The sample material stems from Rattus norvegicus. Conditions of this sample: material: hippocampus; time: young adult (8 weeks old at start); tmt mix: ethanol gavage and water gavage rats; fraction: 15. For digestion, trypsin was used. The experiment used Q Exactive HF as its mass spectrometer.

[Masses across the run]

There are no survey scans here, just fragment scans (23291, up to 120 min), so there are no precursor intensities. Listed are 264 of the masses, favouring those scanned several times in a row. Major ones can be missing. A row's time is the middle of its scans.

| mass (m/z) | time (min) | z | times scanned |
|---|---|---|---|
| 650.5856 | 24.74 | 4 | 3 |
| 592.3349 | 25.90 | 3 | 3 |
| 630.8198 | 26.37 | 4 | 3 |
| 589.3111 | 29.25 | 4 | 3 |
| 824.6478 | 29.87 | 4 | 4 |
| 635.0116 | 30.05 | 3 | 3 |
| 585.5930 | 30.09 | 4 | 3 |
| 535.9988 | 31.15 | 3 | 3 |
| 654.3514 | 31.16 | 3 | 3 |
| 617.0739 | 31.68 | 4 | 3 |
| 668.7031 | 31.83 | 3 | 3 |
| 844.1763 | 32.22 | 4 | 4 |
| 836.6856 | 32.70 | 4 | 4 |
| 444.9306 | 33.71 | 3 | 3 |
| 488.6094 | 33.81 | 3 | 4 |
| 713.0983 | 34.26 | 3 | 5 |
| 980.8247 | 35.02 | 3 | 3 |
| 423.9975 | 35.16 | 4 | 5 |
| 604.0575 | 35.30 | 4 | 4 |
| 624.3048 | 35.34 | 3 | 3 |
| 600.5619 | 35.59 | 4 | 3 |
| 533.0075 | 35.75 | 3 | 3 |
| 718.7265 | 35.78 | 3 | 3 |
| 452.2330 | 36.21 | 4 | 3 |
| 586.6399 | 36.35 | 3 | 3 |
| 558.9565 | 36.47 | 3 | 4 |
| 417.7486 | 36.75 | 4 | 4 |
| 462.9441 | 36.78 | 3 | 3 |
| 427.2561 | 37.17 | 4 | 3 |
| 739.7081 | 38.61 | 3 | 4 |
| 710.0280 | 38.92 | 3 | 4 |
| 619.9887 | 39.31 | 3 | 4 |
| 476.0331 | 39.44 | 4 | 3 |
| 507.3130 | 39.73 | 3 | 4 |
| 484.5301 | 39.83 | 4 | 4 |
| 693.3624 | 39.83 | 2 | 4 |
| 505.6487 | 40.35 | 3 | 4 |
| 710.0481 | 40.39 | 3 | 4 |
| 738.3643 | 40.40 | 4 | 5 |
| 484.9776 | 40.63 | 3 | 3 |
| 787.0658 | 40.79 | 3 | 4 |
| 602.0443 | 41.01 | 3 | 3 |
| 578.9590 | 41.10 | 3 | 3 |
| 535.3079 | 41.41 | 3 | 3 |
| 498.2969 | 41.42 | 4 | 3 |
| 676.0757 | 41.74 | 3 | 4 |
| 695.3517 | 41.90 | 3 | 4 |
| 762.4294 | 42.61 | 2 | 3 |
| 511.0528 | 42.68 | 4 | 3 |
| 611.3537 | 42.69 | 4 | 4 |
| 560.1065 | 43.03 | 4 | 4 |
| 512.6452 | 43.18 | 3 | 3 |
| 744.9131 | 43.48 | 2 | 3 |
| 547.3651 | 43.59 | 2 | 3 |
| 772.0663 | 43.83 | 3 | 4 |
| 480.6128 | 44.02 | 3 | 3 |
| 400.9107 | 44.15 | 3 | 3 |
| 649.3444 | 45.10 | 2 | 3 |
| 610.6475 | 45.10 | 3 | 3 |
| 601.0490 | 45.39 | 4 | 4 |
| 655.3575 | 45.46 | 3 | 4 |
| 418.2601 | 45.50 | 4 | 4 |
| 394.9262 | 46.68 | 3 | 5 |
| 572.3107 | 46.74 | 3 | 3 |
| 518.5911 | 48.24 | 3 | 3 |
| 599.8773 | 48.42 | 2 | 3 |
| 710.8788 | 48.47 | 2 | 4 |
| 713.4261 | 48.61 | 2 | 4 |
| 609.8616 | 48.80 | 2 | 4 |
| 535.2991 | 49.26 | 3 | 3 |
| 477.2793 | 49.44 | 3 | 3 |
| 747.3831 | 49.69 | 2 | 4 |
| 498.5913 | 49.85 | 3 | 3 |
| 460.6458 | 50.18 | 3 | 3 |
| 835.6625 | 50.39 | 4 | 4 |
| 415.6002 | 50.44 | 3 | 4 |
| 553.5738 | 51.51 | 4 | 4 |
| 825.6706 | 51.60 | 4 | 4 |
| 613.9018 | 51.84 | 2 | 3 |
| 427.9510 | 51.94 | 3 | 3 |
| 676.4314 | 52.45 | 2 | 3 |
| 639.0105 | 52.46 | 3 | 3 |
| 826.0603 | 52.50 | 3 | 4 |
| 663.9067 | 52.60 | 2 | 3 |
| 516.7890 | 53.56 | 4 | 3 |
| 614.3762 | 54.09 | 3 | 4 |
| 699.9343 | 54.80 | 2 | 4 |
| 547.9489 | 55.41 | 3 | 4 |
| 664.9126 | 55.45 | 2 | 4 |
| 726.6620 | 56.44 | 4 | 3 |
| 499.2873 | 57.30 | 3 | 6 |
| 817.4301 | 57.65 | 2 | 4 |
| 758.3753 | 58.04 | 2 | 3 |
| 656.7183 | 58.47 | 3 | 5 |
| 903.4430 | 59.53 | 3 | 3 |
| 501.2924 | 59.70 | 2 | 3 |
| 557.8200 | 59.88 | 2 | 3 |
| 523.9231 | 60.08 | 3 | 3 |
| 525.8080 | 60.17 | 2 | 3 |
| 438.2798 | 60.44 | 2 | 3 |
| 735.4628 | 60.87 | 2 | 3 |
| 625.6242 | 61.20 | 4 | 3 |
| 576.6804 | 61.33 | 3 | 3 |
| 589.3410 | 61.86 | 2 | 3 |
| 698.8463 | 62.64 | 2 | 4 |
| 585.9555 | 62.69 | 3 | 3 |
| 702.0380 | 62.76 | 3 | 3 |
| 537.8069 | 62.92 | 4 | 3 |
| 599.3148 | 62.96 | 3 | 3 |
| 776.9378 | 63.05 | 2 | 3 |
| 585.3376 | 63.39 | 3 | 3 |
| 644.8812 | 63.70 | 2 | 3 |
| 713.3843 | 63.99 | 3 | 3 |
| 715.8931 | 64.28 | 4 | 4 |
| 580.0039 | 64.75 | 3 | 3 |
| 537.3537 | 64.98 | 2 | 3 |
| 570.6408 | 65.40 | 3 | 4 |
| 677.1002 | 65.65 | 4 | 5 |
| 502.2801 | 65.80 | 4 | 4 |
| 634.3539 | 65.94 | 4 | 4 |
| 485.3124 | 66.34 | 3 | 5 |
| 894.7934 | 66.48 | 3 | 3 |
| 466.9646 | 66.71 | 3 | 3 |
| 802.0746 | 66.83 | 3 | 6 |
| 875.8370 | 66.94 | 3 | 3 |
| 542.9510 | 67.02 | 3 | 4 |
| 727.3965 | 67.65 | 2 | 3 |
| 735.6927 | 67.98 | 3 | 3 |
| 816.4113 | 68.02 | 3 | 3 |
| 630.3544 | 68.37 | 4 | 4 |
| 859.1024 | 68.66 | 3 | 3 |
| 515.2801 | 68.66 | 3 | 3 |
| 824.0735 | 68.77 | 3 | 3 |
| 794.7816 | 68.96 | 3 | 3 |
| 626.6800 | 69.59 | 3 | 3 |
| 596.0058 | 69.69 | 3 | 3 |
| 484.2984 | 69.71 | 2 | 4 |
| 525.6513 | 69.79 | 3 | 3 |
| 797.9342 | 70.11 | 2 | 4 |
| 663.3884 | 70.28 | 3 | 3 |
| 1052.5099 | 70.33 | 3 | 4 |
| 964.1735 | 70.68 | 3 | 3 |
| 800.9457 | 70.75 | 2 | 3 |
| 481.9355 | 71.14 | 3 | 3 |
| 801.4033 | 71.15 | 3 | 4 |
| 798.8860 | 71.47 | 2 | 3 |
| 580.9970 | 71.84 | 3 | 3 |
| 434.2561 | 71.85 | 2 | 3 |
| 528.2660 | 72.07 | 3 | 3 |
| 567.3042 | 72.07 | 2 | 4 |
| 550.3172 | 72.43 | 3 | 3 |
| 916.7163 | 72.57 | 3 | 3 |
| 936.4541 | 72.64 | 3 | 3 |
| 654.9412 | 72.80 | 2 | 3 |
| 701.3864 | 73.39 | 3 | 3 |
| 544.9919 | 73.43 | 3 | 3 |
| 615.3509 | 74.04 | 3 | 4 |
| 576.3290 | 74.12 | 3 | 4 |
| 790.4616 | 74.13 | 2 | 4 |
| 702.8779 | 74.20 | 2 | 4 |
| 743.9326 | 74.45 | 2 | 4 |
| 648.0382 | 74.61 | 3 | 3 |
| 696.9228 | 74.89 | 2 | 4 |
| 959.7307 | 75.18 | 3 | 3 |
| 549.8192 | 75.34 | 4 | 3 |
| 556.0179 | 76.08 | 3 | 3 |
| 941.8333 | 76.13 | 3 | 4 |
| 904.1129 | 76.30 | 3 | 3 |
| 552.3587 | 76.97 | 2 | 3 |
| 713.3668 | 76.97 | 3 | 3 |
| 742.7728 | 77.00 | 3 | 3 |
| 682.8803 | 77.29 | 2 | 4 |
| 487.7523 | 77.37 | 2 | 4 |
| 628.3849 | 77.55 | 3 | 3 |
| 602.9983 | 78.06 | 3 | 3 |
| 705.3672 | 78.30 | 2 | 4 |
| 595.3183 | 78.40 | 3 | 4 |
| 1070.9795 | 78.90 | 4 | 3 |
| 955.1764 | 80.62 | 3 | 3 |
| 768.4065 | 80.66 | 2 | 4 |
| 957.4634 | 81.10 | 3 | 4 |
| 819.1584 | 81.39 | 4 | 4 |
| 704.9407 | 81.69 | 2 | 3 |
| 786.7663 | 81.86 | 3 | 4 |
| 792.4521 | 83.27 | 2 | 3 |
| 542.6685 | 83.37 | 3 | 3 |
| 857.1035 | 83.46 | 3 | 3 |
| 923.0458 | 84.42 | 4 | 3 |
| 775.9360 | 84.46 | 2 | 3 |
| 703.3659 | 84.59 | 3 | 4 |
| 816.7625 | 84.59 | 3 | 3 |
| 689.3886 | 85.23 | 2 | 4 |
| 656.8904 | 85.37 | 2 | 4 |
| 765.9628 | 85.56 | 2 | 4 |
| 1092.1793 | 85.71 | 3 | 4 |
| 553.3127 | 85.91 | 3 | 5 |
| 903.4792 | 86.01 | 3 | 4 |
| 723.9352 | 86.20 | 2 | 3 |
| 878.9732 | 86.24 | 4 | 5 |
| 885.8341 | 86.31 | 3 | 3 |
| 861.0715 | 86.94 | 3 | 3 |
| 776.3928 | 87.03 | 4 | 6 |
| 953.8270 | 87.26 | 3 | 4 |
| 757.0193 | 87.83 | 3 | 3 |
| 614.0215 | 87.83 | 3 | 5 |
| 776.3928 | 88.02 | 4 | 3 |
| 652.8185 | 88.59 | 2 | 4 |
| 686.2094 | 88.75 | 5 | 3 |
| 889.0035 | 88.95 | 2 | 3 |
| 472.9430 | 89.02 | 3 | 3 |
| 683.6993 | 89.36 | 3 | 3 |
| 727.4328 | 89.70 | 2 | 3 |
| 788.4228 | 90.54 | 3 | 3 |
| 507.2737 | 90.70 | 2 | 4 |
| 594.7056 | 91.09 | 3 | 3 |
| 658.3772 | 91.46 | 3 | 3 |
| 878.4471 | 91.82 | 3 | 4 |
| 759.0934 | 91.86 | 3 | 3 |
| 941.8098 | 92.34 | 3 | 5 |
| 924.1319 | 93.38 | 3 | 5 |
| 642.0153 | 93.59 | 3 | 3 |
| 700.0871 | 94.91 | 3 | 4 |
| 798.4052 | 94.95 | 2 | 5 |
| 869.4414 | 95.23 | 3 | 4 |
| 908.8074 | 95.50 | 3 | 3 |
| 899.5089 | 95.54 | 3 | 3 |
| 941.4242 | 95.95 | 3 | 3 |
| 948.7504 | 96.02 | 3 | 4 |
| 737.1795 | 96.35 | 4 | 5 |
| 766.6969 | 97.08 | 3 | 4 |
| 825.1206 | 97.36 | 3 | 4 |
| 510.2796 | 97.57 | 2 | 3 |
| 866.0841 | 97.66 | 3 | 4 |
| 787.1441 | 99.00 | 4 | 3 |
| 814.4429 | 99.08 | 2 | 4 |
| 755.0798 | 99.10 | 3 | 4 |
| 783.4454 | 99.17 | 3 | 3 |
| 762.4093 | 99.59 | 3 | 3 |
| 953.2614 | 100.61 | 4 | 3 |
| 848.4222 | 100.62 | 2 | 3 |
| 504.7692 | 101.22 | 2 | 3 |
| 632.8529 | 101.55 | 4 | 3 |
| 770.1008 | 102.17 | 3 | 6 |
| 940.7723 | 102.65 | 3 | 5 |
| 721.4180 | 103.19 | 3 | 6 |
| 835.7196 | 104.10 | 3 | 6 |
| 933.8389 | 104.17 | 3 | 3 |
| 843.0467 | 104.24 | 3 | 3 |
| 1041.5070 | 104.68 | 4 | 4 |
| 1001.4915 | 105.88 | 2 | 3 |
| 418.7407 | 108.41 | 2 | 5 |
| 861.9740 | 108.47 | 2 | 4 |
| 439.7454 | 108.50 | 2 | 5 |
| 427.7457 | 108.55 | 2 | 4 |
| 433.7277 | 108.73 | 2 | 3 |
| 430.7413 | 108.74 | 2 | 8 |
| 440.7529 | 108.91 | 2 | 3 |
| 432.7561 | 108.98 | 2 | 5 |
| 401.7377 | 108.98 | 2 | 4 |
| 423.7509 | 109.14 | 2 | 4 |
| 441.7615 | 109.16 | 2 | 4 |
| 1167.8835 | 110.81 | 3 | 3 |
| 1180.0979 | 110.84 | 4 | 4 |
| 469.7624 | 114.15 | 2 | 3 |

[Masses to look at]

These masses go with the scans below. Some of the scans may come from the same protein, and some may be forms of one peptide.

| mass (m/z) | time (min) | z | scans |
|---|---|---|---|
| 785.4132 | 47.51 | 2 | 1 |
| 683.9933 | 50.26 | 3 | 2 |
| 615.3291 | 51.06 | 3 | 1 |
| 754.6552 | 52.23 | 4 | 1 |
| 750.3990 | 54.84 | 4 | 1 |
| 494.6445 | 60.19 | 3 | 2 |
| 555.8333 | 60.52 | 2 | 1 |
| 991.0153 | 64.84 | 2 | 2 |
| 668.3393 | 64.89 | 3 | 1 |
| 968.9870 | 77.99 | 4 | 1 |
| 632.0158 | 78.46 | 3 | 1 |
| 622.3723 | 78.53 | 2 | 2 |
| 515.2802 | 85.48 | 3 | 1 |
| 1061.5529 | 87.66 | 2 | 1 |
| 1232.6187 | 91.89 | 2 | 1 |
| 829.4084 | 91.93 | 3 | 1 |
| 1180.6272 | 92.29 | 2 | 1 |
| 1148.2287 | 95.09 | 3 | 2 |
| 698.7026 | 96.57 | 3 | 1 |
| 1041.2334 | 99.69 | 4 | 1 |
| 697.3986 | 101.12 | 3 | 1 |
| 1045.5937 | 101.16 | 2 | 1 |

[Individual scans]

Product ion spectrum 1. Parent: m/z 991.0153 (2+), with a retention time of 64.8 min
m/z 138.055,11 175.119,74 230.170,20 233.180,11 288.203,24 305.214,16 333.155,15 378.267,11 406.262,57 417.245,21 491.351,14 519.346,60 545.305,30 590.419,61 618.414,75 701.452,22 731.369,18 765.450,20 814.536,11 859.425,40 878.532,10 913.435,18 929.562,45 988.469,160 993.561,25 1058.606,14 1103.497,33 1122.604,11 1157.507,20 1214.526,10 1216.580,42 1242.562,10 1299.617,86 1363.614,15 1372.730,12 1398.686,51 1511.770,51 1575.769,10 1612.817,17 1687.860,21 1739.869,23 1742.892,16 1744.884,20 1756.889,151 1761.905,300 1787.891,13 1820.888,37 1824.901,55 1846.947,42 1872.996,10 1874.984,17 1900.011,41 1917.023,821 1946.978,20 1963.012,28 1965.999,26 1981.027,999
Explained peaks:
y1	175.119
y3	417.245
y4	545.305
y6	731.369
y7	859.425
y8	988.469
y9	1103.497
y10	1216.580
y11	1363.614
y13	1575.769
b1	406.262
b2	519.346
b3	618.414
b4	765.450
b5	878.532
b6	993.561
b7	1122.604
y11-CH4SO	1299.617
y12-CH4SO	1398.686
y13-CH4SO	1511.770
b4-CH4SO	701.452
b5-CH4SO	814.536
b6-CH4SO	929.562
b7-CH4SO	1058.606
b10-CH4SO	1372.730
a1	378.267
a2	491.351
a3	590.419
precursor	1981.027
intact tag	305.214
Proposed peptides:
  [TMTpro]-TLVM[Oxidation]LDEQGEQLER	high, 99%
Source protein: Synaptosomal-associated protein 25 (Snap25, P60881)

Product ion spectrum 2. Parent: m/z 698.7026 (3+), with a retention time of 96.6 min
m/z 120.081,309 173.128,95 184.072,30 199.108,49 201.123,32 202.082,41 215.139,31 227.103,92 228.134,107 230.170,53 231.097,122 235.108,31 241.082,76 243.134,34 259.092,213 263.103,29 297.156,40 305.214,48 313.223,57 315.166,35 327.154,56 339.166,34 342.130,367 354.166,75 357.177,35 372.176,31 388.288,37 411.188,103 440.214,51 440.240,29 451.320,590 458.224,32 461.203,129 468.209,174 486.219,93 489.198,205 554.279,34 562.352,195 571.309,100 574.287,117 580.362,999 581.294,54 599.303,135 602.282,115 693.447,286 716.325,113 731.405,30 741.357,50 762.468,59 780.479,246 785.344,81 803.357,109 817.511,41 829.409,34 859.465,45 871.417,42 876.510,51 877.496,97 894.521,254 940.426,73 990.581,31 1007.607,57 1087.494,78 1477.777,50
Explained peaks:
y1	451.320
y2	580.362
y3	693.447
y4	780.479
y5	894.521
y6	1007.607
b2	259.092
b3	372.176
b5	486.219
b6	599.303
b9	940.426
b10	1087.494
y2-H2O	562.352
y4-H2O	762.468
y5-H2O	876.510
y5-NH3	877.496
y6-NH3	990.581
y10-H2O	1477.777
b2-H2O	241.082
b3-H2O	354.166
b4-H2O	411.188
b5-H2O	468.209
b6-H2O	581.294
a2	231.097
a5	458.224
a6	571.309
int SL-CO	173.128
int NS-H2O	184.072
int PE-CO	199.108
int SL	201.123
int NS	202.082
int EL-CO	215.139
int PE	227.103
int LN	228.134
int DF-CO	235.108
int EL	243.134
int DF	263.103
int LNS-H2O	297.156
int LNS	315.166
int PED	342.130
int ELGG	357.177
int PEDF	489.198
int PEDFL	602.282
int PEDFLN	716.325
imm F	120.081
intact tag	305.214
Proposed peptides:
  EELGGLPEDFLNSLEK[TMTpro]	high, 99%
Source protein: Thimet oligopeptidase (Thop1, P24155)

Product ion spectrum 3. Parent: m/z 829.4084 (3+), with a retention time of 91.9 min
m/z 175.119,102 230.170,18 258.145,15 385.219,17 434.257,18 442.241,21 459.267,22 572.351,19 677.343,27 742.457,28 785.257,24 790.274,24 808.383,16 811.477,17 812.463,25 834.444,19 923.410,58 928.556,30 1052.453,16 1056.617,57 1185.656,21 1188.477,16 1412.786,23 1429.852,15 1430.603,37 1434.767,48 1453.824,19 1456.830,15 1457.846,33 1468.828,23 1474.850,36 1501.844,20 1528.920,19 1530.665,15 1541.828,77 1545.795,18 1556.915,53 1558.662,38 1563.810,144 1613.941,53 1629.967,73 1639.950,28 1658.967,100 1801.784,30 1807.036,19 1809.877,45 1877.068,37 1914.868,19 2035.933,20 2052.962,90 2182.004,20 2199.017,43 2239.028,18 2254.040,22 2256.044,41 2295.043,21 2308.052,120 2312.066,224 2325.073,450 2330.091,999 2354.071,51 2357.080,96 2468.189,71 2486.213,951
Explained peaks:
y1	175.119
y4	459.267
y5	572.351
y7	742.457
y9	928.556
y10	1056.617
y11	1185.656
y13	1412.786
y14	1563.810
y16	1809.877
y18	2052.962
b1	434.257
b3	677.343
b4	808.383
b5	923.410
b7	1188.477
b9	1430.603
b10	1558.662
b13	1801.784
b14	1914.868
b17	2199.017
y3-NH3	385.219
y4-NH3	442.241
y8-H2O	811.477
y8-NH3	812.463
y14-H2O	1545.795
y18-NH3	2035.933
b17-NH3	2182.004
a10	1530.665
precursor	2486.213
int SGI	258.145
Proposed peptides:
  [TMTpro]-ENEMDENLEQVSGIIGNLR with a sodium ion in place of a proton (+21.982 Da); the site is not settled	fairly high, 90%
Source protein: Synaptosomal-associated protein 25 (Snap25, P60881)

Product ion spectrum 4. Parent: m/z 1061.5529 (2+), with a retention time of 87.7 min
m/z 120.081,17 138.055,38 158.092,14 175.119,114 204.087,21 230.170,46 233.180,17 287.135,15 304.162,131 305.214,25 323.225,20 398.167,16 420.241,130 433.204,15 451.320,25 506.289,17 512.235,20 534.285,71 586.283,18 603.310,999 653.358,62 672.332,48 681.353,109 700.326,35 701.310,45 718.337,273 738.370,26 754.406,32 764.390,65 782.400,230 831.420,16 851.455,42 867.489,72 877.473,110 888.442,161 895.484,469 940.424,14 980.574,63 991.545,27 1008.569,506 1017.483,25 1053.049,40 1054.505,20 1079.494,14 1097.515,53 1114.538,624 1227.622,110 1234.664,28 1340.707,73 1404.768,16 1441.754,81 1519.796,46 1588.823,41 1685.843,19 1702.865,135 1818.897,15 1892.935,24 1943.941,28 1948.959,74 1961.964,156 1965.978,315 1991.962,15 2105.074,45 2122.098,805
Explained peaks:
y1	175.119
y2	304.162
y3	433.204
y5	603.310
y6	718.337
y7	831.420
y8	888.442
y9	1017.483
y10	1114.538
y11	1227.622
y12	1340.707
y13	1441.754
y14	1588.823
y15	1702.865
b1	420.241
b2	534.285
b3	681.353
b4	782.400
b5	895.484
b6	1008.569
b8	1234.664
b10	1404.768
b11	1519.796
y1-NH3	158.092
y2-NH3	287.135
y5-NH3	586.283
y6-H2O	700.326
y6-NH3	701.310
y10-NH3	1097.515
y15-NH3	1685.843
b4-H2O	764.390
b5-H2O	877.473
b6-NH3	991.545
a2	506.289
a3	653.358
a4	754.406
a5	867.489
a6	980.574
precursor-NH3++	1053.049
precursor	2122.098
int PEGIN[Deamidated]	512.235
imm F	120.081
intact tag	305.214
Proposed peptides:
  [TMTpro]-DNFTLIPEGIN[Deamidated]GIEER	high, 99%
Source protein: Dihydropyrimidinase-related protein 4 (Dpysl4, Q62951)

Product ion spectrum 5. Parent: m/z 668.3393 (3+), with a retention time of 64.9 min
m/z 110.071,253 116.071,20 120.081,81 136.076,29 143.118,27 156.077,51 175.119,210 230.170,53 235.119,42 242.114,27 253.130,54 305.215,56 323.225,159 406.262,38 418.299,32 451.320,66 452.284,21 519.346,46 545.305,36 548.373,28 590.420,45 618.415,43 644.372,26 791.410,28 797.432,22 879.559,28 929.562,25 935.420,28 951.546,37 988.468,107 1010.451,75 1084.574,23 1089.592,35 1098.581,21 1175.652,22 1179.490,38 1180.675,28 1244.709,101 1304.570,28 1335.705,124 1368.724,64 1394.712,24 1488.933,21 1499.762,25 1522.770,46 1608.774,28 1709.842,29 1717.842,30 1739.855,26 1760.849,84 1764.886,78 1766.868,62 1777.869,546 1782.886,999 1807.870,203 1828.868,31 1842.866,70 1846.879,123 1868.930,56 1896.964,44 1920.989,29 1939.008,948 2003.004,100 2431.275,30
Explained peaks:
y1	175.119
y4	545.305
y8	988.468
b1	406.262
b2	519.346
b3	618.415
b6-CH4SO	951.546
b10-CH4SO	1394.712
b11-CH4SO	1522.770
b13-CH4SO	1764.886
a3	590.420
precursor	2003.004
intact tag	305.215
Proposed peptides:
  [TMTpro]-TLVM[Oxidation]LDEQGEQLER + a sodium ion in place of a proton (+21.982 Da) (site open)	low, 40%
Source protein: Synaptosomal-associated protein 25 (Snap25, P60881), if the peptide is right

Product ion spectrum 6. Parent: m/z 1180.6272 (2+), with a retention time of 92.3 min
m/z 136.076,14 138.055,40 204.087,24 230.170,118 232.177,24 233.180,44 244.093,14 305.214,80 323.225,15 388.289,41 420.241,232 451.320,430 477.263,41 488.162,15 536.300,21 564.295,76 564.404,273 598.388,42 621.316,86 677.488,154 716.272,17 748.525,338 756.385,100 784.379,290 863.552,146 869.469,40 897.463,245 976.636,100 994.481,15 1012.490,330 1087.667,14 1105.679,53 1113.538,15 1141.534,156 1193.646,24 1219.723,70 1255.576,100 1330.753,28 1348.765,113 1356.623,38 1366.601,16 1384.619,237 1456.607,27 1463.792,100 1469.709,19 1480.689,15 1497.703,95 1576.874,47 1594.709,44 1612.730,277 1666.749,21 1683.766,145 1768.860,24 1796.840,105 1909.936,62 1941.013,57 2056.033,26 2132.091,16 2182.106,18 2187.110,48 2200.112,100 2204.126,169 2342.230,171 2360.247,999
Explained peaks:
y1	451.320
y2	564.404
y3	677.488
y4	748.525
y5	863.552
y6	976.636
y7	1105.679
y8	1219.723
y9	1348.765
y10	1463.792
y11	1576.874
y15	1941.013
b1	420.241
b2	477.263
b3	564.295
b4	621.316
b5	784.379
b6	897.463
b7	1012.490
b8	1141.534
b9	1255.576
b10	1384.619
b11	1497.703
b12	1612.730
b13	1683.766
b14	1796.840
b15	1909.936
y7-H2O	1087.667
y9-H2O	1330.753
b7-H2O	994.481
b10-H2O	1366.601
b11-NH3	1480.689
b12-H2O	1594.709
b13-NH3	1666.749
a3	536.300
a5	756.385
a6	869.469
a8	1113.538
a10	1356.623
a11	1469.709
a14	1768.860
precursor	2360.247
int EN	244.093
int DENE	488.162
imm Y	136.076
intact tag	305.214
Proposed peptides:
  [TMTpro]-DGSGYIDENELDALLK[TMTpro]	high, 99%
Source protein: Calretinin (Calb2, P47728)

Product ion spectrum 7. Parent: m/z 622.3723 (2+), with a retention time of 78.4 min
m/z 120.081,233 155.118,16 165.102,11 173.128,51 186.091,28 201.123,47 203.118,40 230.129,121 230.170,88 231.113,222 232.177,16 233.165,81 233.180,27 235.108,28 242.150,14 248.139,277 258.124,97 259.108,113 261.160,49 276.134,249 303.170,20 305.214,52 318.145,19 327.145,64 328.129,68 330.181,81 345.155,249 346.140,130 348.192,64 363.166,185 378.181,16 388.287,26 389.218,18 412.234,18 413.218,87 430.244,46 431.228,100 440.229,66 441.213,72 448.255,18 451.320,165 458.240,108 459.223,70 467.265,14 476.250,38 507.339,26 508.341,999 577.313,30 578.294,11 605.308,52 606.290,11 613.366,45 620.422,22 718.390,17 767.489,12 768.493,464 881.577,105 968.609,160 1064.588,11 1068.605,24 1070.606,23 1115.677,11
Explained peaks:
y1	451.320
y2	508.341
y4	768.493
y5	881.577
y6	968.609
y7	1115.677
b2	276.134
b3	363.166
b4	476.250
b2-H2O	258.124
b2-NH3	259.108
b3-H2O	345.155
b3-NH3	346.140
b4-H2O	458.240
b4-NH3	459.223
b5-H2O	605.308
b5-NH3	606.290
b6-H2O	718.390
a2	248.139
a4	448.255
precursor-H2O++	613.366
int SL-CO	173.128
int SL	201.123
int LF-CO	233.165
int FS	235.108
int LF	261.160
int FSL-H2O	330.181
int FSL	348.192
imm F	120.081
intact tag	305.214
Proposed peptides:
  QFSLFLGK[TMTpro]	high, 99%
Source protein: Glutathione S-transferase Mu 5 (Gstm5, Q9Z1B2)

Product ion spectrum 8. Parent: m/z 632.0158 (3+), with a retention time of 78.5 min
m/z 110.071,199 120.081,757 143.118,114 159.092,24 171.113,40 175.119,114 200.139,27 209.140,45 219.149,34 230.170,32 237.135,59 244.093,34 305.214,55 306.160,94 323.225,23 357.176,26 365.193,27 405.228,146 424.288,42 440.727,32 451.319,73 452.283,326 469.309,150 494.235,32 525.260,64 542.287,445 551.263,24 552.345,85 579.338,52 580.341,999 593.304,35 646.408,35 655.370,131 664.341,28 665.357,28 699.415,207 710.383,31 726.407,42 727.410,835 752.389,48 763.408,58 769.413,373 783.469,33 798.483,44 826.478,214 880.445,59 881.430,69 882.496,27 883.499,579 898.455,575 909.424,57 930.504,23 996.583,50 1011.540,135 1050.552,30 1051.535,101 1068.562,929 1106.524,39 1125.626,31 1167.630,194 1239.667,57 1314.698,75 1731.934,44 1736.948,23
Explained peaks:
y1	175.119
y2	306.160
y3	405.228
y4	542.287
y5	655.370
y6	769.413
y7	898.455
y8	1011.540
y9	1068.562
y10	1167.630
y11	1314.698
b1	452.283
b2	580.341
b3	727.410
b4	826.478
b5	883.499
b6	996.583
b7	1125.626
b8	1239.667
y4-NH3	525.260
y6-NH3	752.389
y7-H2O	880.445
y7-NH3	881.430
y7-H2O++	440.727
y9-H2O	1050.552
y9-NH3	1051.535
b3-NH3	710.383
a1	424.288
a2	552.345
a3	699.415
a4	798.483
int GI-CO	143.118
int GI	171.113
int HV-CO	209.140
int HV	237.135
int EN	244.093
int IEN	357.176
int NIH	365.193
int ENIH	494.235
imm H	110.071
imm F	120.081
intact tag	305.214
Proposed peptides:
  [TMTpro]-FQFVGIENIHVMR	high, 99%
Source protein: Myotubularin related protein 6 (Mtmr6, A0A8I6AFC4)

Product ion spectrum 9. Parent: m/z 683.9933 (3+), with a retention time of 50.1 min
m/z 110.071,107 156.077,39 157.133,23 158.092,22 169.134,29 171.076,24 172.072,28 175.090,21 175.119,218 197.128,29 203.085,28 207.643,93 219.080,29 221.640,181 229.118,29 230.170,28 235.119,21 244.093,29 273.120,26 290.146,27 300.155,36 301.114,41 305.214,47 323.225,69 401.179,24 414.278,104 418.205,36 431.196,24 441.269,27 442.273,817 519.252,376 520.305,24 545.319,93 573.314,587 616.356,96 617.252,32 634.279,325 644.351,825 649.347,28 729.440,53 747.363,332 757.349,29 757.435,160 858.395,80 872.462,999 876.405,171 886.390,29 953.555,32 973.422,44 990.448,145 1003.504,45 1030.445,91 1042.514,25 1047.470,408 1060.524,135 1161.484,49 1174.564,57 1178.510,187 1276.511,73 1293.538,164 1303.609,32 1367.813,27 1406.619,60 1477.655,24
Explained peaks:
y1	175.119
y2	290.146
y3	418.205
y4	519.252
y5	634.279
y6	747.363
y7	876.405
y8	990.448
y9	1047.470
y10	1178.510
y11	1293.538
y12	1406.619
y13	1477.655
b1	442.273
b1++	221.640
b2	573.314
b3	644.351
b4	757.435
b5	872.462
b6	1003.504
b7	1060.524
b8	1174.564
b9	1303.609
y1-NH3	158.092
y2-NH3	273.120
y3-NH3	401.179
y5-NH3	617.252
y7-H2O	858.395
y8-NH3	973.422
y9-NH3	1030.445
y10-NH3	1161.484
y11-NH3	1276.511
b7-H2O	1042.514
a1	414.278
a2	545.319
a3	616.356
a4	729.440
int GN	172.072
int MA-CO	175.090
int MA	203.085
int LD	229.118
int NE	244.093
int ALD	300.155
int GNE	301.114
int MALD	431.196
imm H	110.071
intact tag	305.214
Proposed peptides:
  [TMTpro]-HMALDMGNEIDTQN[Deamidated]R	high, 99%
Source protein: Synaptosomal-associated protein 25 (Snap25, P60881)

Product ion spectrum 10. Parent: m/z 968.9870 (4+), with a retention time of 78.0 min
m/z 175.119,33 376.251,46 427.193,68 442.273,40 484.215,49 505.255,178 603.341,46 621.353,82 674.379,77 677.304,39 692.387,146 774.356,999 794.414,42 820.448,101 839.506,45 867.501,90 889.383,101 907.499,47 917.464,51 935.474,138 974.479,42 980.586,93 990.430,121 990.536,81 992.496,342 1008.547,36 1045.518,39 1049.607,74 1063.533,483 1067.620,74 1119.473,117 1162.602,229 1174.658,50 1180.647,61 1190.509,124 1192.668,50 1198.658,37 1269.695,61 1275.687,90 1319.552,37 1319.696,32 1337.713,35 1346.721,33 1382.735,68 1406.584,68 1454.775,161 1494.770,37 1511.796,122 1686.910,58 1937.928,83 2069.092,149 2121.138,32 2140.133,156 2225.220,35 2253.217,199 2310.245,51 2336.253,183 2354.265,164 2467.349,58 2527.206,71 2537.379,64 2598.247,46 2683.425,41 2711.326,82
Explained peaks:
y1	175.119
y4	505.255
y6	677.304
y7	774.356
y8	889.383
y9	990.430
y10	1119.473
y11	1190.509
y12	1319.552
y13	1406.584
y24	2527.206
y25	2598.247
y26	2711.326
b1	376.251
b4	621.353
b5	692.387
b6	820.448
b7	935.474
b8	992.496
b9	1063.533
b10	1162.602
b11	1275.687
b12	1346.721
b15	1686.910
b19	2069.092
b20	2140.133
b21	2253.217
b22	2354.265
b23	2467.349
b25	2683.425
b4-H2O	603.341
b5-H2O	674.379
b7-H2O	917.464
b8-H2O	974.479
b9-H2O	1045.518
b22-H2O	2336.253
a21	2225.220
Proposed peptides:
  [TMTpro]-ATGSAQDGAVIAPSRPLGDALTLSEAETDPGDGLC[Carbamidomethyl]R	high, 99%
Source protein: Rho guanine nucleotide exchange factor 12 (Arhgef12, Q5BMA6)

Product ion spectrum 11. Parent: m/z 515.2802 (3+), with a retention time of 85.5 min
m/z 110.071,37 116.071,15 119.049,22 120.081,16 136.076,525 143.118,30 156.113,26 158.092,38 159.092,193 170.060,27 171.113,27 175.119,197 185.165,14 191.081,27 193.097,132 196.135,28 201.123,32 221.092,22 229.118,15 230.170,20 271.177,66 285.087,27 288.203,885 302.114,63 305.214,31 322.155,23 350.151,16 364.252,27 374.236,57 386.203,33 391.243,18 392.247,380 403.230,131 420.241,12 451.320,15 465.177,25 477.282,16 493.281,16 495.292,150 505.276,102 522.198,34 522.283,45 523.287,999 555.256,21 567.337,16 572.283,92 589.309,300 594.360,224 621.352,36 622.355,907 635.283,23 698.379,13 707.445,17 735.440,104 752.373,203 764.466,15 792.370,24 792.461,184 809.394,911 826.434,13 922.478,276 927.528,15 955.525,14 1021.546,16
Explained peaks:
y1	175.119
y2	288.203
y3	403.230
y4	589.309
y5	752.373
y6	809.394
y7	922.478
y8	1021.546
b1	392.247
b2	523.287
b3	622.355
b4	735.440
b5	792.461
b6	955.525
y1-NH3	158.092
y2-NH3	271.177
y3-NH3	386.203
y4-NH3	572.283
y6-NH3	792.370
b2-H2O	505.276
a1	364.252
a2	495.292
a3	594.360
a4	707.445
a5	764.466
a6	927.528
int LG-CO	143.118
int LG	171.113
int GY-CO	193.097
int DI-CO	201.123
int GY	221.092
int DI	229.118
int WD	302.114
int YW-CO	322.155
int YW	350.151
int YWD	465.177
int GYWD	522.198
imm Y	136.076
imm W	159.092
intact tag	305.214
Proposed peptides:
  [TMTpro]-SMVLGYWDIR	high, 99%
Source protein: Glutathione S-transferase Mu 5 (Gstm5, Q9Z1B2)

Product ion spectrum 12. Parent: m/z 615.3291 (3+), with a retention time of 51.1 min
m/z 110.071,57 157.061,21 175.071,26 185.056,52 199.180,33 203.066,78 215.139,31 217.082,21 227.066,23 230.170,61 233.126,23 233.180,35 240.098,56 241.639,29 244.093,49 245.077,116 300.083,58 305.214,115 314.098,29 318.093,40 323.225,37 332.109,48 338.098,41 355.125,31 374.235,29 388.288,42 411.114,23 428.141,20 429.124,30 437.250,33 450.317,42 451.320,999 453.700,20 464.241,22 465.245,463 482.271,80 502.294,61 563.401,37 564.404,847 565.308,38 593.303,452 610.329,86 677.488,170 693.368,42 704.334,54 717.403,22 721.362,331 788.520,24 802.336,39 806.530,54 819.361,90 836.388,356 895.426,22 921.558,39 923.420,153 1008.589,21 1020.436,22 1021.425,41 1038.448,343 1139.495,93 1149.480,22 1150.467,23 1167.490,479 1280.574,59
Explained peaks:
y1	451.320
y2	564.404
y3	677.488
y4	806.530
y5	921.558
y6	1008.589
b1	465.245
b2	593.303
b3	721.362
b4	836.388
b5	923.420
b6	1038.448
b7	1167.490
b8	1280.574
y4-H2O	788.520
b3-NH3	704.334
b4-NH3	819.361
b6-H2O	1020.436
b6-NH3	1021.425
b7-H2O	1149.480
b7-NH3	1150.467
a1	437.250
a2	565.308
a3	693.368
a5	895.426
a7	1139.495
int DS-CO	175.071
int DS-H2O	185.056
int DS	203.066
int DE-CO	217.082
int DE-H2O	227.066
int QD	244.093
int DE	245.077
int DSD-H2O	300.083
int SDE-H2O	314.098
int DSD	318.093
int SDE	332.109
intact tag	305.214
Proposed peptides:
  [TMTpro]-C[Carbamidomethyl]QQDSDELLK[TMTpro]	high, 99%
Source protein: Ubiquitin-like modifier activating enzyme 6 (Uba6, A0ABK0LTY5)

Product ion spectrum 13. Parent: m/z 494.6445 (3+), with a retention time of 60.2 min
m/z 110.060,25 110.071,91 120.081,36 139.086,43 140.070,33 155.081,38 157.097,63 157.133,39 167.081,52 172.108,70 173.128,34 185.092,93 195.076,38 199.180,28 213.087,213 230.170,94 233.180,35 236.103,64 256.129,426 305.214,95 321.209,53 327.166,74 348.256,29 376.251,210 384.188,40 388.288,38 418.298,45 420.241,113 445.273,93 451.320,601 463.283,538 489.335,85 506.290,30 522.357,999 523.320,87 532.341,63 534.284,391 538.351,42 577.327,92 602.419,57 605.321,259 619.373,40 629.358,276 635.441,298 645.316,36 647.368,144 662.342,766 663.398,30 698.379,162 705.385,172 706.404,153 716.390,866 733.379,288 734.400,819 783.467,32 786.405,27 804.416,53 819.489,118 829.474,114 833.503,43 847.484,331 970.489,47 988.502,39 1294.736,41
Explained peaks:
y1	451.320
y2	522.357
y3	635.441
b1	376.251
b2	463.283
b4	647.368
b5	734.400
b6	847.484
b2-H2O	445.273
b4-H2O	629.358
b5-H2O	716.390
b6-H2O	829.474
a1	348.256
a3	532.341
a4	619.373
a5	706.404
a6	819.489
int SP-CO	157.097
int SP-H2O	167.081
int SP	185.092
intact tag	305.214
Proposed peptides:
  [TMTpro]-ASPSSLLAK[TMTpro]	high, 99%
Source protein: Transmembrane protein 94 (Tmem94, A0A8I6AA40)

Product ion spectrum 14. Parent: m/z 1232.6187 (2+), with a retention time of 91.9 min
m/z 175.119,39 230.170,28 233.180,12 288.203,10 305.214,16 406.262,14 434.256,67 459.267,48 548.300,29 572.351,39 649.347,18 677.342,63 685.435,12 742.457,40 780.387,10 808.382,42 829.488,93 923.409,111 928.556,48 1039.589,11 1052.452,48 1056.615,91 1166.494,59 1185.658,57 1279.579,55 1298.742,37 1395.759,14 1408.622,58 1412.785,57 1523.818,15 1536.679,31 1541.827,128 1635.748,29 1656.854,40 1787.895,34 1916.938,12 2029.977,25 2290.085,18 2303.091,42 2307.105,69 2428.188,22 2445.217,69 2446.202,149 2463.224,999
Compared with scan 3, the neutral mass is about 21.98 Da lighter. Shared peaks include that scan's y1, y4, y5, y7, y9, y10, y11 and y13. Shifted by that mass: scan 3's b7 to 1166.494, b9 to 1408.622, b10 to 1536.679, y14 to 1541.827, y16 to 1787.895.
Explained peaks:
y1	175.119
y2	288.203
y4	459.267
y5	572.351
y6	685.435
y7	742.457
y8	829.488
y9	928.556
y10	1056.615
y11	1185.658
y12	1298.742
y13	1412.785
y14	1541.827
y15	1656.854
y16	1787.895
y17	1916.938
b1	434.256
b2	548.300
b3	677.342
b4	808.382
b5	923.409
b6	1052.452
b7	1166.494
b8	1279.579
b9	1408.622
b10	1536.679
b11	1635.748
y10-NH3	1039.589
y13-NH3	1395.759
y14-H2O	1523.818
a1	406.262
a3	649.347
a4	780.387
intact tag	305.214
Proposed peptides:
  [TMTpro]-ENEMDENLEQVSGIIGNLR	high, 99%
Source protein: Synaptosomal-associated protein 25 (Snap25, P60881)

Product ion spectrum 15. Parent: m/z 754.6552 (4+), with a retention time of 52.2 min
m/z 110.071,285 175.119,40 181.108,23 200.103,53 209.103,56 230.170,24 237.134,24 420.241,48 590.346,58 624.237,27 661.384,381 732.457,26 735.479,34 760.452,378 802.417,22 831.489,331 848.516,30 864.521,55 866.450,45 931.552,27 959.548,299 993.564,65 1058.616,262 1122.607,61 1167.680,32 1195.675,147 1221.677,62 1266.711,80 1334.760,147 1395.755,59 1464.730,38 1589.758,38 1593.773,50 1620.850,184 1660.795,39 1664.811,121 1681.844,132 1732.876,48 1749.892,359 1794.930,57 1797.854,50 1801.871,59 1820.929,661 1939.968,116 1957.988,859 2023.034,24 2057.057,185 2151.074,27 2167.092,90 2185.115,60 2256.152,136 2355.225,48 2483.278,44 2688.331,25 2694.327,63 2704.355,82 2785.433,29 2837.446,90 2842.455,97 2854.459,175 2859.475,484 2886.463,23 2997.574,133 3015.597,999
Explained peaks:
y1	175.119
y3	735.479
y4	864.521
y5	993.564
y6	1122.607
y7	1221.677
y8	1334.760
y11	1620.850
y12	1749.892
y13	1820.929
y14	1957.988
y15	2057.057
y16	2185.115
y17	2256.152
y18	2355.225
y20	2483.278
b1	420.241
b3	590.346
b4	661.384
b5	760.452
b6	831.489
b7	959.548
b8	1058.616
b9	1195.675
b10	1266.711
b11	1395.755
b14	1681.844
b15	1794.930
b17	2023.034
y11-NH3++	802.417
y12-NH3	1732.876
y12-H2O++	866.450
y14-H2O	1939.968
y16-H2O	2167.092
b14-NH3	1664.811
a5	732.457
a7	931.552
a9	1167.680
precursor	3015.597
int HA-CO	181.108
int AQ	200.103
int HA	209.103
int VH	237.134
imm H	110.071
Proposed peptides:
  [TMTpro]-DLGAVAQVHAENGDIVEEEQK[TMTpro]R	high, 99%
Source protein: Dihydropyrimidinase-related protein 4 (Dpysl4, Q62951)

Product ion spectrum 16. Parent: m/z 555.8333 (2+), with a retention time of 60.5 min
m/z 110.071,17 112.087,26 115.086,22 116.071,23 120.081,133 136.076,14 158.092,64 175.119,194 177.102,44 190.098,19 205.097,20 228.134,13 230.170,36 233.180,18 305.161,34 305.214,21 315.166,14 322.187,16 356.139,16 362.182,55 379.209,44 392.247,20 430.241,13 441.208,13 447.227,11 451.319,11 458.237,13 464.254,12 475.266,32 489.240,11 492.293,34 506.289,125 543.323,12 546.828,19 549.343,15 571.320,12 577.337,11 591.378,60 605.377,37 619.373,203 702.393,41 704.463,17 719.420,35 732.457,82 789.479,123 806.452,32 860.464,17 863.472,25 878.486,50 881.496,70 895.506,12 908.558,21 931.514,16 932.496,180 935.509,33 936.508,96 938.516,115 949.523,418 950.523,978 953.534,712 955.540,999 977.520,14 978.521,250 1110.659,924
Explained peaks:
y1	175.119
y2	322.187
y3	379.209
y4	492.293
y5	605.377
y6	719.420
b1	392.247
b2	506.289
b3	619.373
b4	732.457
b5	789.479
y1-NH3	158.092
y2-NH3	305.161
y3-NH3	362.182
y4-NH3	475.266
y6-NH3	702.393
a3	591.378
a4	704.463
precursor-H2O++	546.828
precursor	1110.659
imm R-NH3	112.087
imm F	120.081
intact tag	305.214
Proposed peptides:
  [TMTpro]-SNLLGFR	high, 99%
Source protein: Thimet oligopeptidase (Thop1, P24155)

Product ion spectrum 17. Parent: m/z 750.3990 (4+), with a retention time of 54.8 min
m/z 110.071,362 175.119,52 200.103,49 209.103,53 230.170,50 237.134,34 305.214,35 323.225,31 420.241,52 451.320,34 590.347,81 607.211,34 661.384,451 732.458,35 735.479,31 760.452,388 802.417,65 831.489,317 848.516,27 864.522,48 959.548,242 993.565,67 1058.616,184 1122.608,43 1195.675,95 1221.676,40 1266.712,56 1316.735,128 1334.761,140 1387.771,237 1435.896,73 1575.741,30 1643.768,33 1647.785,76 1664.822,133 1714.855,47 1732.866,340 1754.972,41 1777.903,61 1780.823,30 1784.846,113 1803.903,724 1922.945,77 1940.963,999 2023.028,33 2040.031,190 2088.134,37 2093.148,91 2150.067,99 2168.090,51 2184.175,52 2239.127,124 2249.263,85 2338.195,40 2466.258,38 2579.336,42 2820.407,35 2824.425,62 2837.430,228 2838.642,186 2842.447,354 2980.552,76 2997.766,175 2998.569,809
Relative to scan 15, the neutral mass is about 17.02 Da lighter. The peaks in common include scan 15's b10, y1, y3, y4, y5, y6, y7 and y8. Moved by the same mass: scan 15's b14 to 1664.822, b15 to 1777.903, y12 to 1732.866, y13 to 1803.903, y14 to 1940.963.
Explained peaks:
y1	175.119
y3	735.479
y4	864.522
y5	993.565
y6	1122.608
y7	1221.676
y8	1334.761
y11++	802.417
y12	1732.866
y13	1803.903
y14	1940.963
y15	2040.031
y16	2168.090
y17	2239.127
y18	2338.195
y20	2466.258
y21	2579.336
b1	420.241
b3	590.347
b4	661.384
b5	760.452
b6	831.489
b7	959.548
b8	1058.616
b9	1195.675
b10	1266.712
b14	1664.822
b15	1777.903
y12-H2O	1714.855
y14-H2O	1922.945
y16-H2O	2150.067
b14-NH3	1647.785
a5	732.458
precursor	2998.569
int AQ	200.103
int HA	209.103
int VH	237.134
imm H	110.071
intact tag	305.214
Proposed peptides:
  [TMTpro]-DLGAVAQVHAEN[Ammonia-loss]GDIVEEEQK[TMTpro]R	medium, 70%
Source protein: Dihydropyrimidinase-related protein 4 (Dpysl4, Q62951), if the peptide is right

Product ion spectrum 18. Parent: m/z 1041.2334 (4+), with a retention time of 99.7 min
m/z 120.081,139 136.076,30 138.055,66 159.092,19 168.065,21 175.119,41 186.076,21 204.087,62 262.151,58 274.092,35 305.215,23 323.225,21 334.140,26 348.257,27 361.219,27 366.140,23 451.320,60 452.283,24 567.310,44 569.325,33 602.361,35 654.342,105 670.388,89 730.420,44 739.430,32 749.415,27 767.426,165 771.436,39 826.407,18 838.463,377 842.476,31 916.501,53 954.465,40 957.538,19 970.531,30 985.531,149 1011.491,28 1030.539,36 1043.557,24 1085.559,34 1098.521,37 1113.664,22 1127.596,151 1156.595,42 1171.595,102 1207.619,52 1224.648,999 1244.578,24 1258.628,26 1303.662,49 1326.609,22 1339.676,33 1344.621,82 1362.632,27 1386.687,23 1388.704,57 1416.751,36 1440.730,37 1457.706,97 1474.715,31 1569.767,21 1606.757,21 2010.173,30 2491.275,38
Explained peaks:
y1	175.119
y2	262.151
y3	361.219
y5	602.361
y6	730.420
y7	916.501
y8	1030.539
y9	1127.596
y10	1224.648
y11	1339.676
y12	1440.730
y13	1569.767
b1	452.283
b2	567.310
b3	654.342
b4	767.426
b5	838.463
b6	985.531
b8	1171.595
b9	1258.628
b10	1386.687
y10-NH3	1207.619
b4-H2O	749.415
a4	739.430
a6	957.538
int FGE	334.140
imm F	120.081
imm W	159.092
intact tag	305.215
Proposed peptides:
  [TMTpro]-FDSIAFGESQSEDEQFENDLETDPPNWQQLVSR	high, 99%
Source protein: Rho guanine nucleotide exchange factor 12 (Arhgef12, Q5BMA6)

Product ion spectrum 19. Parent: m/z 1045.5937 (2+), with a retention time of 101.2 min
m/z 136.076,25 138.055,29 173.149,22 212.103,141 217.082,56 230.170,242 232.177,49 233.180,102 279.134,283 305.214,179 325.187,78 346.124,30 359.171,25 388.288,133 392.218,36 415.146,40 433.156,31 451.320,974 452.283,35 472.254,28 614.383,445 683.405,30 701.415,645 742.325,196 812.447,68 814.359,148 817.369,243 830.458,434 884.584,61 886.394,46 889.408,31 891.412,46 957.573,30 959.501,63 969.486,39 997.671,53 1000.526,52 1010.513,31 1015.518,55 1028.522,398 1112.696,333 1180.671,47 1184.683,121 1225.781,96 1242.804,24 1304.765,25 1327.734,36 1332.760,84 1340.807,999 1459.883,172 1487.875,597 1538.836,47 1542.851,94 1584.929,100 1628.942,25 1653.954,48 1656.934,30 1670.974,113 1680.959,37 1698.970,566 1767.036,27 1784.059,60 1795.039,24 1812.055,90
Explained peaks:
y2	279.134
y3	392.218
b1	452.283
b2	884.584
b3	997.671
b4	1112.696
b5	1225.781
b6	1340.807
b7	1487.875
b8	1584.929
b9	1698.970
b10	1812.055
b9-H2O	1680.959
b10-NH3	1795.039
a7	1459.883
a9	1670.974
a10	1784.059
int PNL	325.187
int FPN	359.171
int FPNL	472.254
imm Y	136.076
intact tag	305.214
Proposed peptides:
  [TMTpro]-FK[TMTpro]LDLDFPNLPY	high, 99%
Source protein: Glutathione S-transferase Mu 5 (Gstm5, Q9Z1B2)

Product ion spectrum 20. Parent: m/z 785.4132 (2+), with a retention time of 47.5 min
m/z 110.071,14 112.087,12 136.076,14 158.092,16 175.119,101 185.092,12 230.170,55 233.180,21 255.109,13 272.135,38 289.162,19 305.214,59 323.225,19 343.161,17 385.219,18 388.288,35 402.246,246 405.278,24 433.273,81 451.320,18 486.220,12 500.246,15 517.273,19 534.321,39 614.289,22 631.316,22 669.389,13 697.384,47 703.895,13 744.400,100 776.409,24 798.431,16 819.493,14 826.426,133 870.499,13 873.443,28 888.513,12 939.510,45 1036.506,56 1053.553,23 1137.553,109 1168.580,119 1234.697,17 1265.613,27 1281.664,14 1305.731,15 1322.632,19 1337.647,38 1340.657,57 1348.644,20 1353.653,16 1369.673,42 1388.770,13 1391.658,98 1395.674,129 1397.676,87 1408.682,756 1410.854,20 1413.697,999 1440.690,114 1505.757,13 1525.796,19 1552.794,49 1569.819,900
Explained peaks:
y1	175.119
y2	289.162
y3	402.246
y4	517.273
y5	631.316
y6	744.400
y7	873.443
y8	1036.506
y9	1137.553
b1	433.273
b2	534.321
b3	697.384
b4	826.426
b5	939.510
b6	1053.553
b7	1168.580
b8	1281.664
y1-NH3	158.092
y2-NH3	272.135
y3-NH3	385.219
y4-NH3	500.246
y5-NH3	614.289
a1	405.278
a3	669.389
a4	798.431
precursor-H2O++	776.409
precursor	1569.819
int LND	343.161
imm R-NH3	112.087
imm Y	136.076
intact tag	305.214
Proposed peptides:
  [TMTpro]-QTYELNDLNR	high, 99%
Source protein: Phospholipid phosphatase-related protein type 4 (Plppr4, Q7TMB7)

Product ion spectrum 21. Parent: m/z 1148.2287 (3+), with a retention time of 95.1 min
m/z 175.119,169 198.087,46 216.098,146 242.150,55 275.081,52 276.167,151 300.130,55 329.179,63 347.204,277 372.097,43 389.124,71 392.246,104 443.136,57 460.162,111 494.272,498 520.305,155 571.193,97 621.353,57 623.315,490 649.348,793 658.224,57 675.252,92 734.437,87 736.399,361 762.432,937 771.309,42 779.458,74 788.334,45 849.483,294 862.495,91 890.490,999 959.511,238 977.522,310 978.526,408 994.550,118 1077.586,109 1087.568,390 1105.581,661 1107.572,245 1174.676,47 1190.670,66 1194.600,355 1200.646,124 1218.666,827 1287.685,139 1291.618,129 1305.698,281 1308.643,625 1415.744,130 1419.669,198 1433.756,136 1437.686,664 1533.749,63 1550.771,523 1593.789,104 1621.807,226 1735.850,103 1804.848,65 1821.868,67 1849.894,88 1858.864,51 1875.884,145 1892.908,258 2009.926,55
Explained peaks:
y1	175.119
y2	276.167
y3	347.204
y4	494.272
y5	623.315
y6	736.399
y7	849.483
y8	978.526
y9	1107.572
y10	1194.600
y11	1308.643
y12	1437.686
y13	1550.771
y14	1621.807
y15	1735.850
y16	1849.894
y17	2009.926
b1	392.246
b2	520.305
b3	649.348
b4	762.432
b5	890.490
b6	977.522
b7	1105.581
b8	1218.666
b9	1305.698
b10	1433.756
b11	1593.789
b13	1821.868
b14	1892.908
y11-NH3	1291.618
y12-H2O	1419.669
y13-NH3	1533.749
b6-H2O	959.511
b7-H2O	1087.568
b8-H2O	1200.646
b9-H2O	1287.685
b10-H2O	1415.744
b13-NH3	1804.848
b14-NH3	1875.884
a3	621.353
a4	734.437
a5	862.495
a7	1077.586
a8	1190.670
int QS-H2O	198.087
int QS	216.098
int LQ	242.150
int C[Carbamidomethyl]N	275.081
int NNA	300.130
int C[Carbamidomethyl]NN	389.124
int C[Carbamidomethyl]NNA	460.162
Proposed peptides:
  [TMTpro]-SQELQSQLSQC[Carbamidomethyl]NNALENSEELLEFATR	high, 99%
Source protein: Fibronectin type III and SPRY domain containing 1-like (Fsd1l, A0A0G2JZ60)

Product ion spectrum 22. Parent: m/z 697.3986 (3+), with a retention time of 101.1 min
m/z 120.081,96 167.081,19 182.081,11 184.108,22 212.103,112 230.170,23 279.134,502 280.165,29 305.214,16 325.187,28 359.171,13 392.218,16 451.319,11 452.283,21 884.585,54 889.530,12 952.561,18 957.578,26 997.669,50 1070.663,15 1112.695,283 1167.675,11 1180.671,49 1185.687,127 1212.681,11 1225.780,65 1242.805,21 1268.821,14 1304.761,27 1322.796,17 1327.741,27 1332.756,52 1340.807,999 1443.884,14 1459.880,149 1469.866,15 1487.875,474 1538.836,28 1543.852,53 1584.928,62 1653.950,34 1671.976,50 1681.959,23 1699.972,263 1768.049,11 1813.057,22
Same neutral mass as scan 19, at another charge and at about the same time. The peaks in common include scan 19's b3, b4, b5, b6, b7, b8, y2 and y3.
Explained peaks:
y1	182.081
y2	279.134
y3	392.218
b1	452.283
b2	884.585
b3	997.669
b4	1112.695
b5	1225.780
b6	1340.807
b7	1487.875
b8	1584.928
b6-H2O	1322.796
b7-H2O	1469.866
b9-NH3	1681.959
a7	1459.880
int PN-CO	184.108
int PN	212.103
int PNL	325.187
int FPN	359.171
imm F	120.081
intact tag	305.214
Proposed peptides:
  [TMTpro]-FK[TMTpro]LDLDFPNLPY	high, 99%
Source protein: Glutathione S-transferase Mu 5 (Gstm5, Q9Z1B2)

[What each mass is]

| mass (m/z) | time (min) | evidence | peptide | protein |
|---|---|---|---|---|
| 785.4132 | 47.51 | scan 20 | [TMTpro]-QTYELNDLNR | Plppr4 |
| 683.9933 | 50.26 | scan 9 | [TMTpro]-HMALDMGNEIDTQN[Deamidated]R | Snap25 |
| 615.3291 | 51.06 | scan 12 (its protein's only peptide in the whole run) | [TMTpro]-C[Carbamidomethyl]QQDSDELLK[TMTpro] | Uba6 (rests on one peptide) |
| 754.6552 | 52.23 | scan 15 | [TMTpro]-DLGAVAQVHAENGDIVEEEQK[TMTpro]R | Dpysl4 |
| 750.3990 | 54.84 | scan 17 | [TMTpro]-DLGAVAQVHAEN[Ammonia-loss]GDIVEEEQK[TMTpro]R (uncertain) | Dpysl4, if the peptide is right |
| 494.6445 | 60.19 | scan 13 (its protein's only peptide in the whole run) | [TMTpro]-ASPSSLLAK[TMTpro] | Tmem94 (rests on one peptide) |
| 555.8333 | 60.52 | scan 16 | [TMTpro]-SNLLGFR | Thop1 |
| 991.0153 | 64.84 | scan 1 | [TMTpro]-TLVM[Oxidation]LDEQGEQLER | Snap25 |
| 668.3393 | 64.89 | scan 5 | [TMTpro]-TLVM[Oxidation]LDEQGEQLER and a sodium ion in place of a proton (+21.982 Da), position not fixed by the fragments (only a guess) | Snap25, if the peptide is right |
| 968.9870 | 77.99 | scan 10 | [TMTpro]-ATGSAQDGAVIAPSRPLGDALTLSEAETDPGDGLC[Carbamidomethyl]R | Arhgef12 |
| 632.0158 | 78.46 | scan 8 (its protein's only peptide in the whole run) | [TMTpro]-FQFVGIENIHVMR | Mtmr6 (rests on one peptide) |
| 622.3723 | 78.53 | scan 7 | QFSLFLGK[TMTpro] | Gstm5 |
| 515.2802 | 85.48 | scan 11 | [TMTpro]-SMVLGYWDIR | Gstm5 |
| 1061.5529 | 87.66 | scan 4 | [TMTpro]-DNFTLIPEGIN[Deamidated]GIEER | Dpysl4 |
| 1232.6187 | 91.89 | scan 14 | [TMTpro]-ENEMDENLEQVSGIIGNLR | Snap25 |
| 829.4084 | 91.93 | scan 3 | [TMTpro]-ENEMDENLEQVSGIIGNLR with a sodium ion in place of a proton (+21.982 Da) (unlocalised) | Snap25 |
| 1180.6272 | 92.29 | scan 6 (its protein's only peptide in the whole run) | [TMTpro]-DGSGYIDENELDALLK[TMTpro] | Calb2 (rests on one peptide) |
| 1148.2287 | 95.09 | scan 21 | [TMTpro]-SQELQSQLSQC[Carbamidomethyl]NNALENSEELLEFATR | Fsd1l |
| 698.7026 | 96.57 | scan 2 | EELGGLPEDFLNSLEK[TMTpro] | Thop1 |
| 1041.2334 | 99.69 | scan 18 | [TMTpro]-FDSIAFGESQSEDEQFENDLETDPPNWQQLVSR | Arhgef12 |
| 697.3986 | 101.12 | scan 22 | [TMTpro]-FK[TMTpro]LDLDFPNLPY | Gstm5 |
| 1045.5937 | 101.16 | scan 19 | [TMTpro]-FK[TMTpro]LDLDFPNLPY | Gstm5 |

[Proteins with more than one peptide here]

- Scans 1, 3, 9 and 14: 3 peptides of Synaptosomal-associated protein 25 (Snap25, P60881). These scans cover residues 46-59 and 143-176 of its 206 residues. Scan 5 may belong here too.
- Scans 2 and 16: 2 peptides of Thimet oligopeptidase (Thop1, P24155). These scans cover residues 194-209 and 267-273 of its 687 residues.
- Scans 4 and 15: 2 peptides of Dihydropyrimidinase-related protein 4 (Dpysl4, Q62951). These scans cover residues 182-203 and 338-353 of its 564 residues. Scan 17 may belong here too.
- Scans 7, 11, 19 and 22: 3 peptides of Glutathione S-transferase Mu 5 (Gstm5, Q9Z1B2). These scans cover residues 6-15, 55-66 and 141-148 of its 225 residues.
- Scans 10 and 18: 2 peptides of Rho guanine nucleotide exchange factor 12 (Arhgef12, Q5BMA6). These scans cover residues 256-291 and 743-775 of its 1546 residues.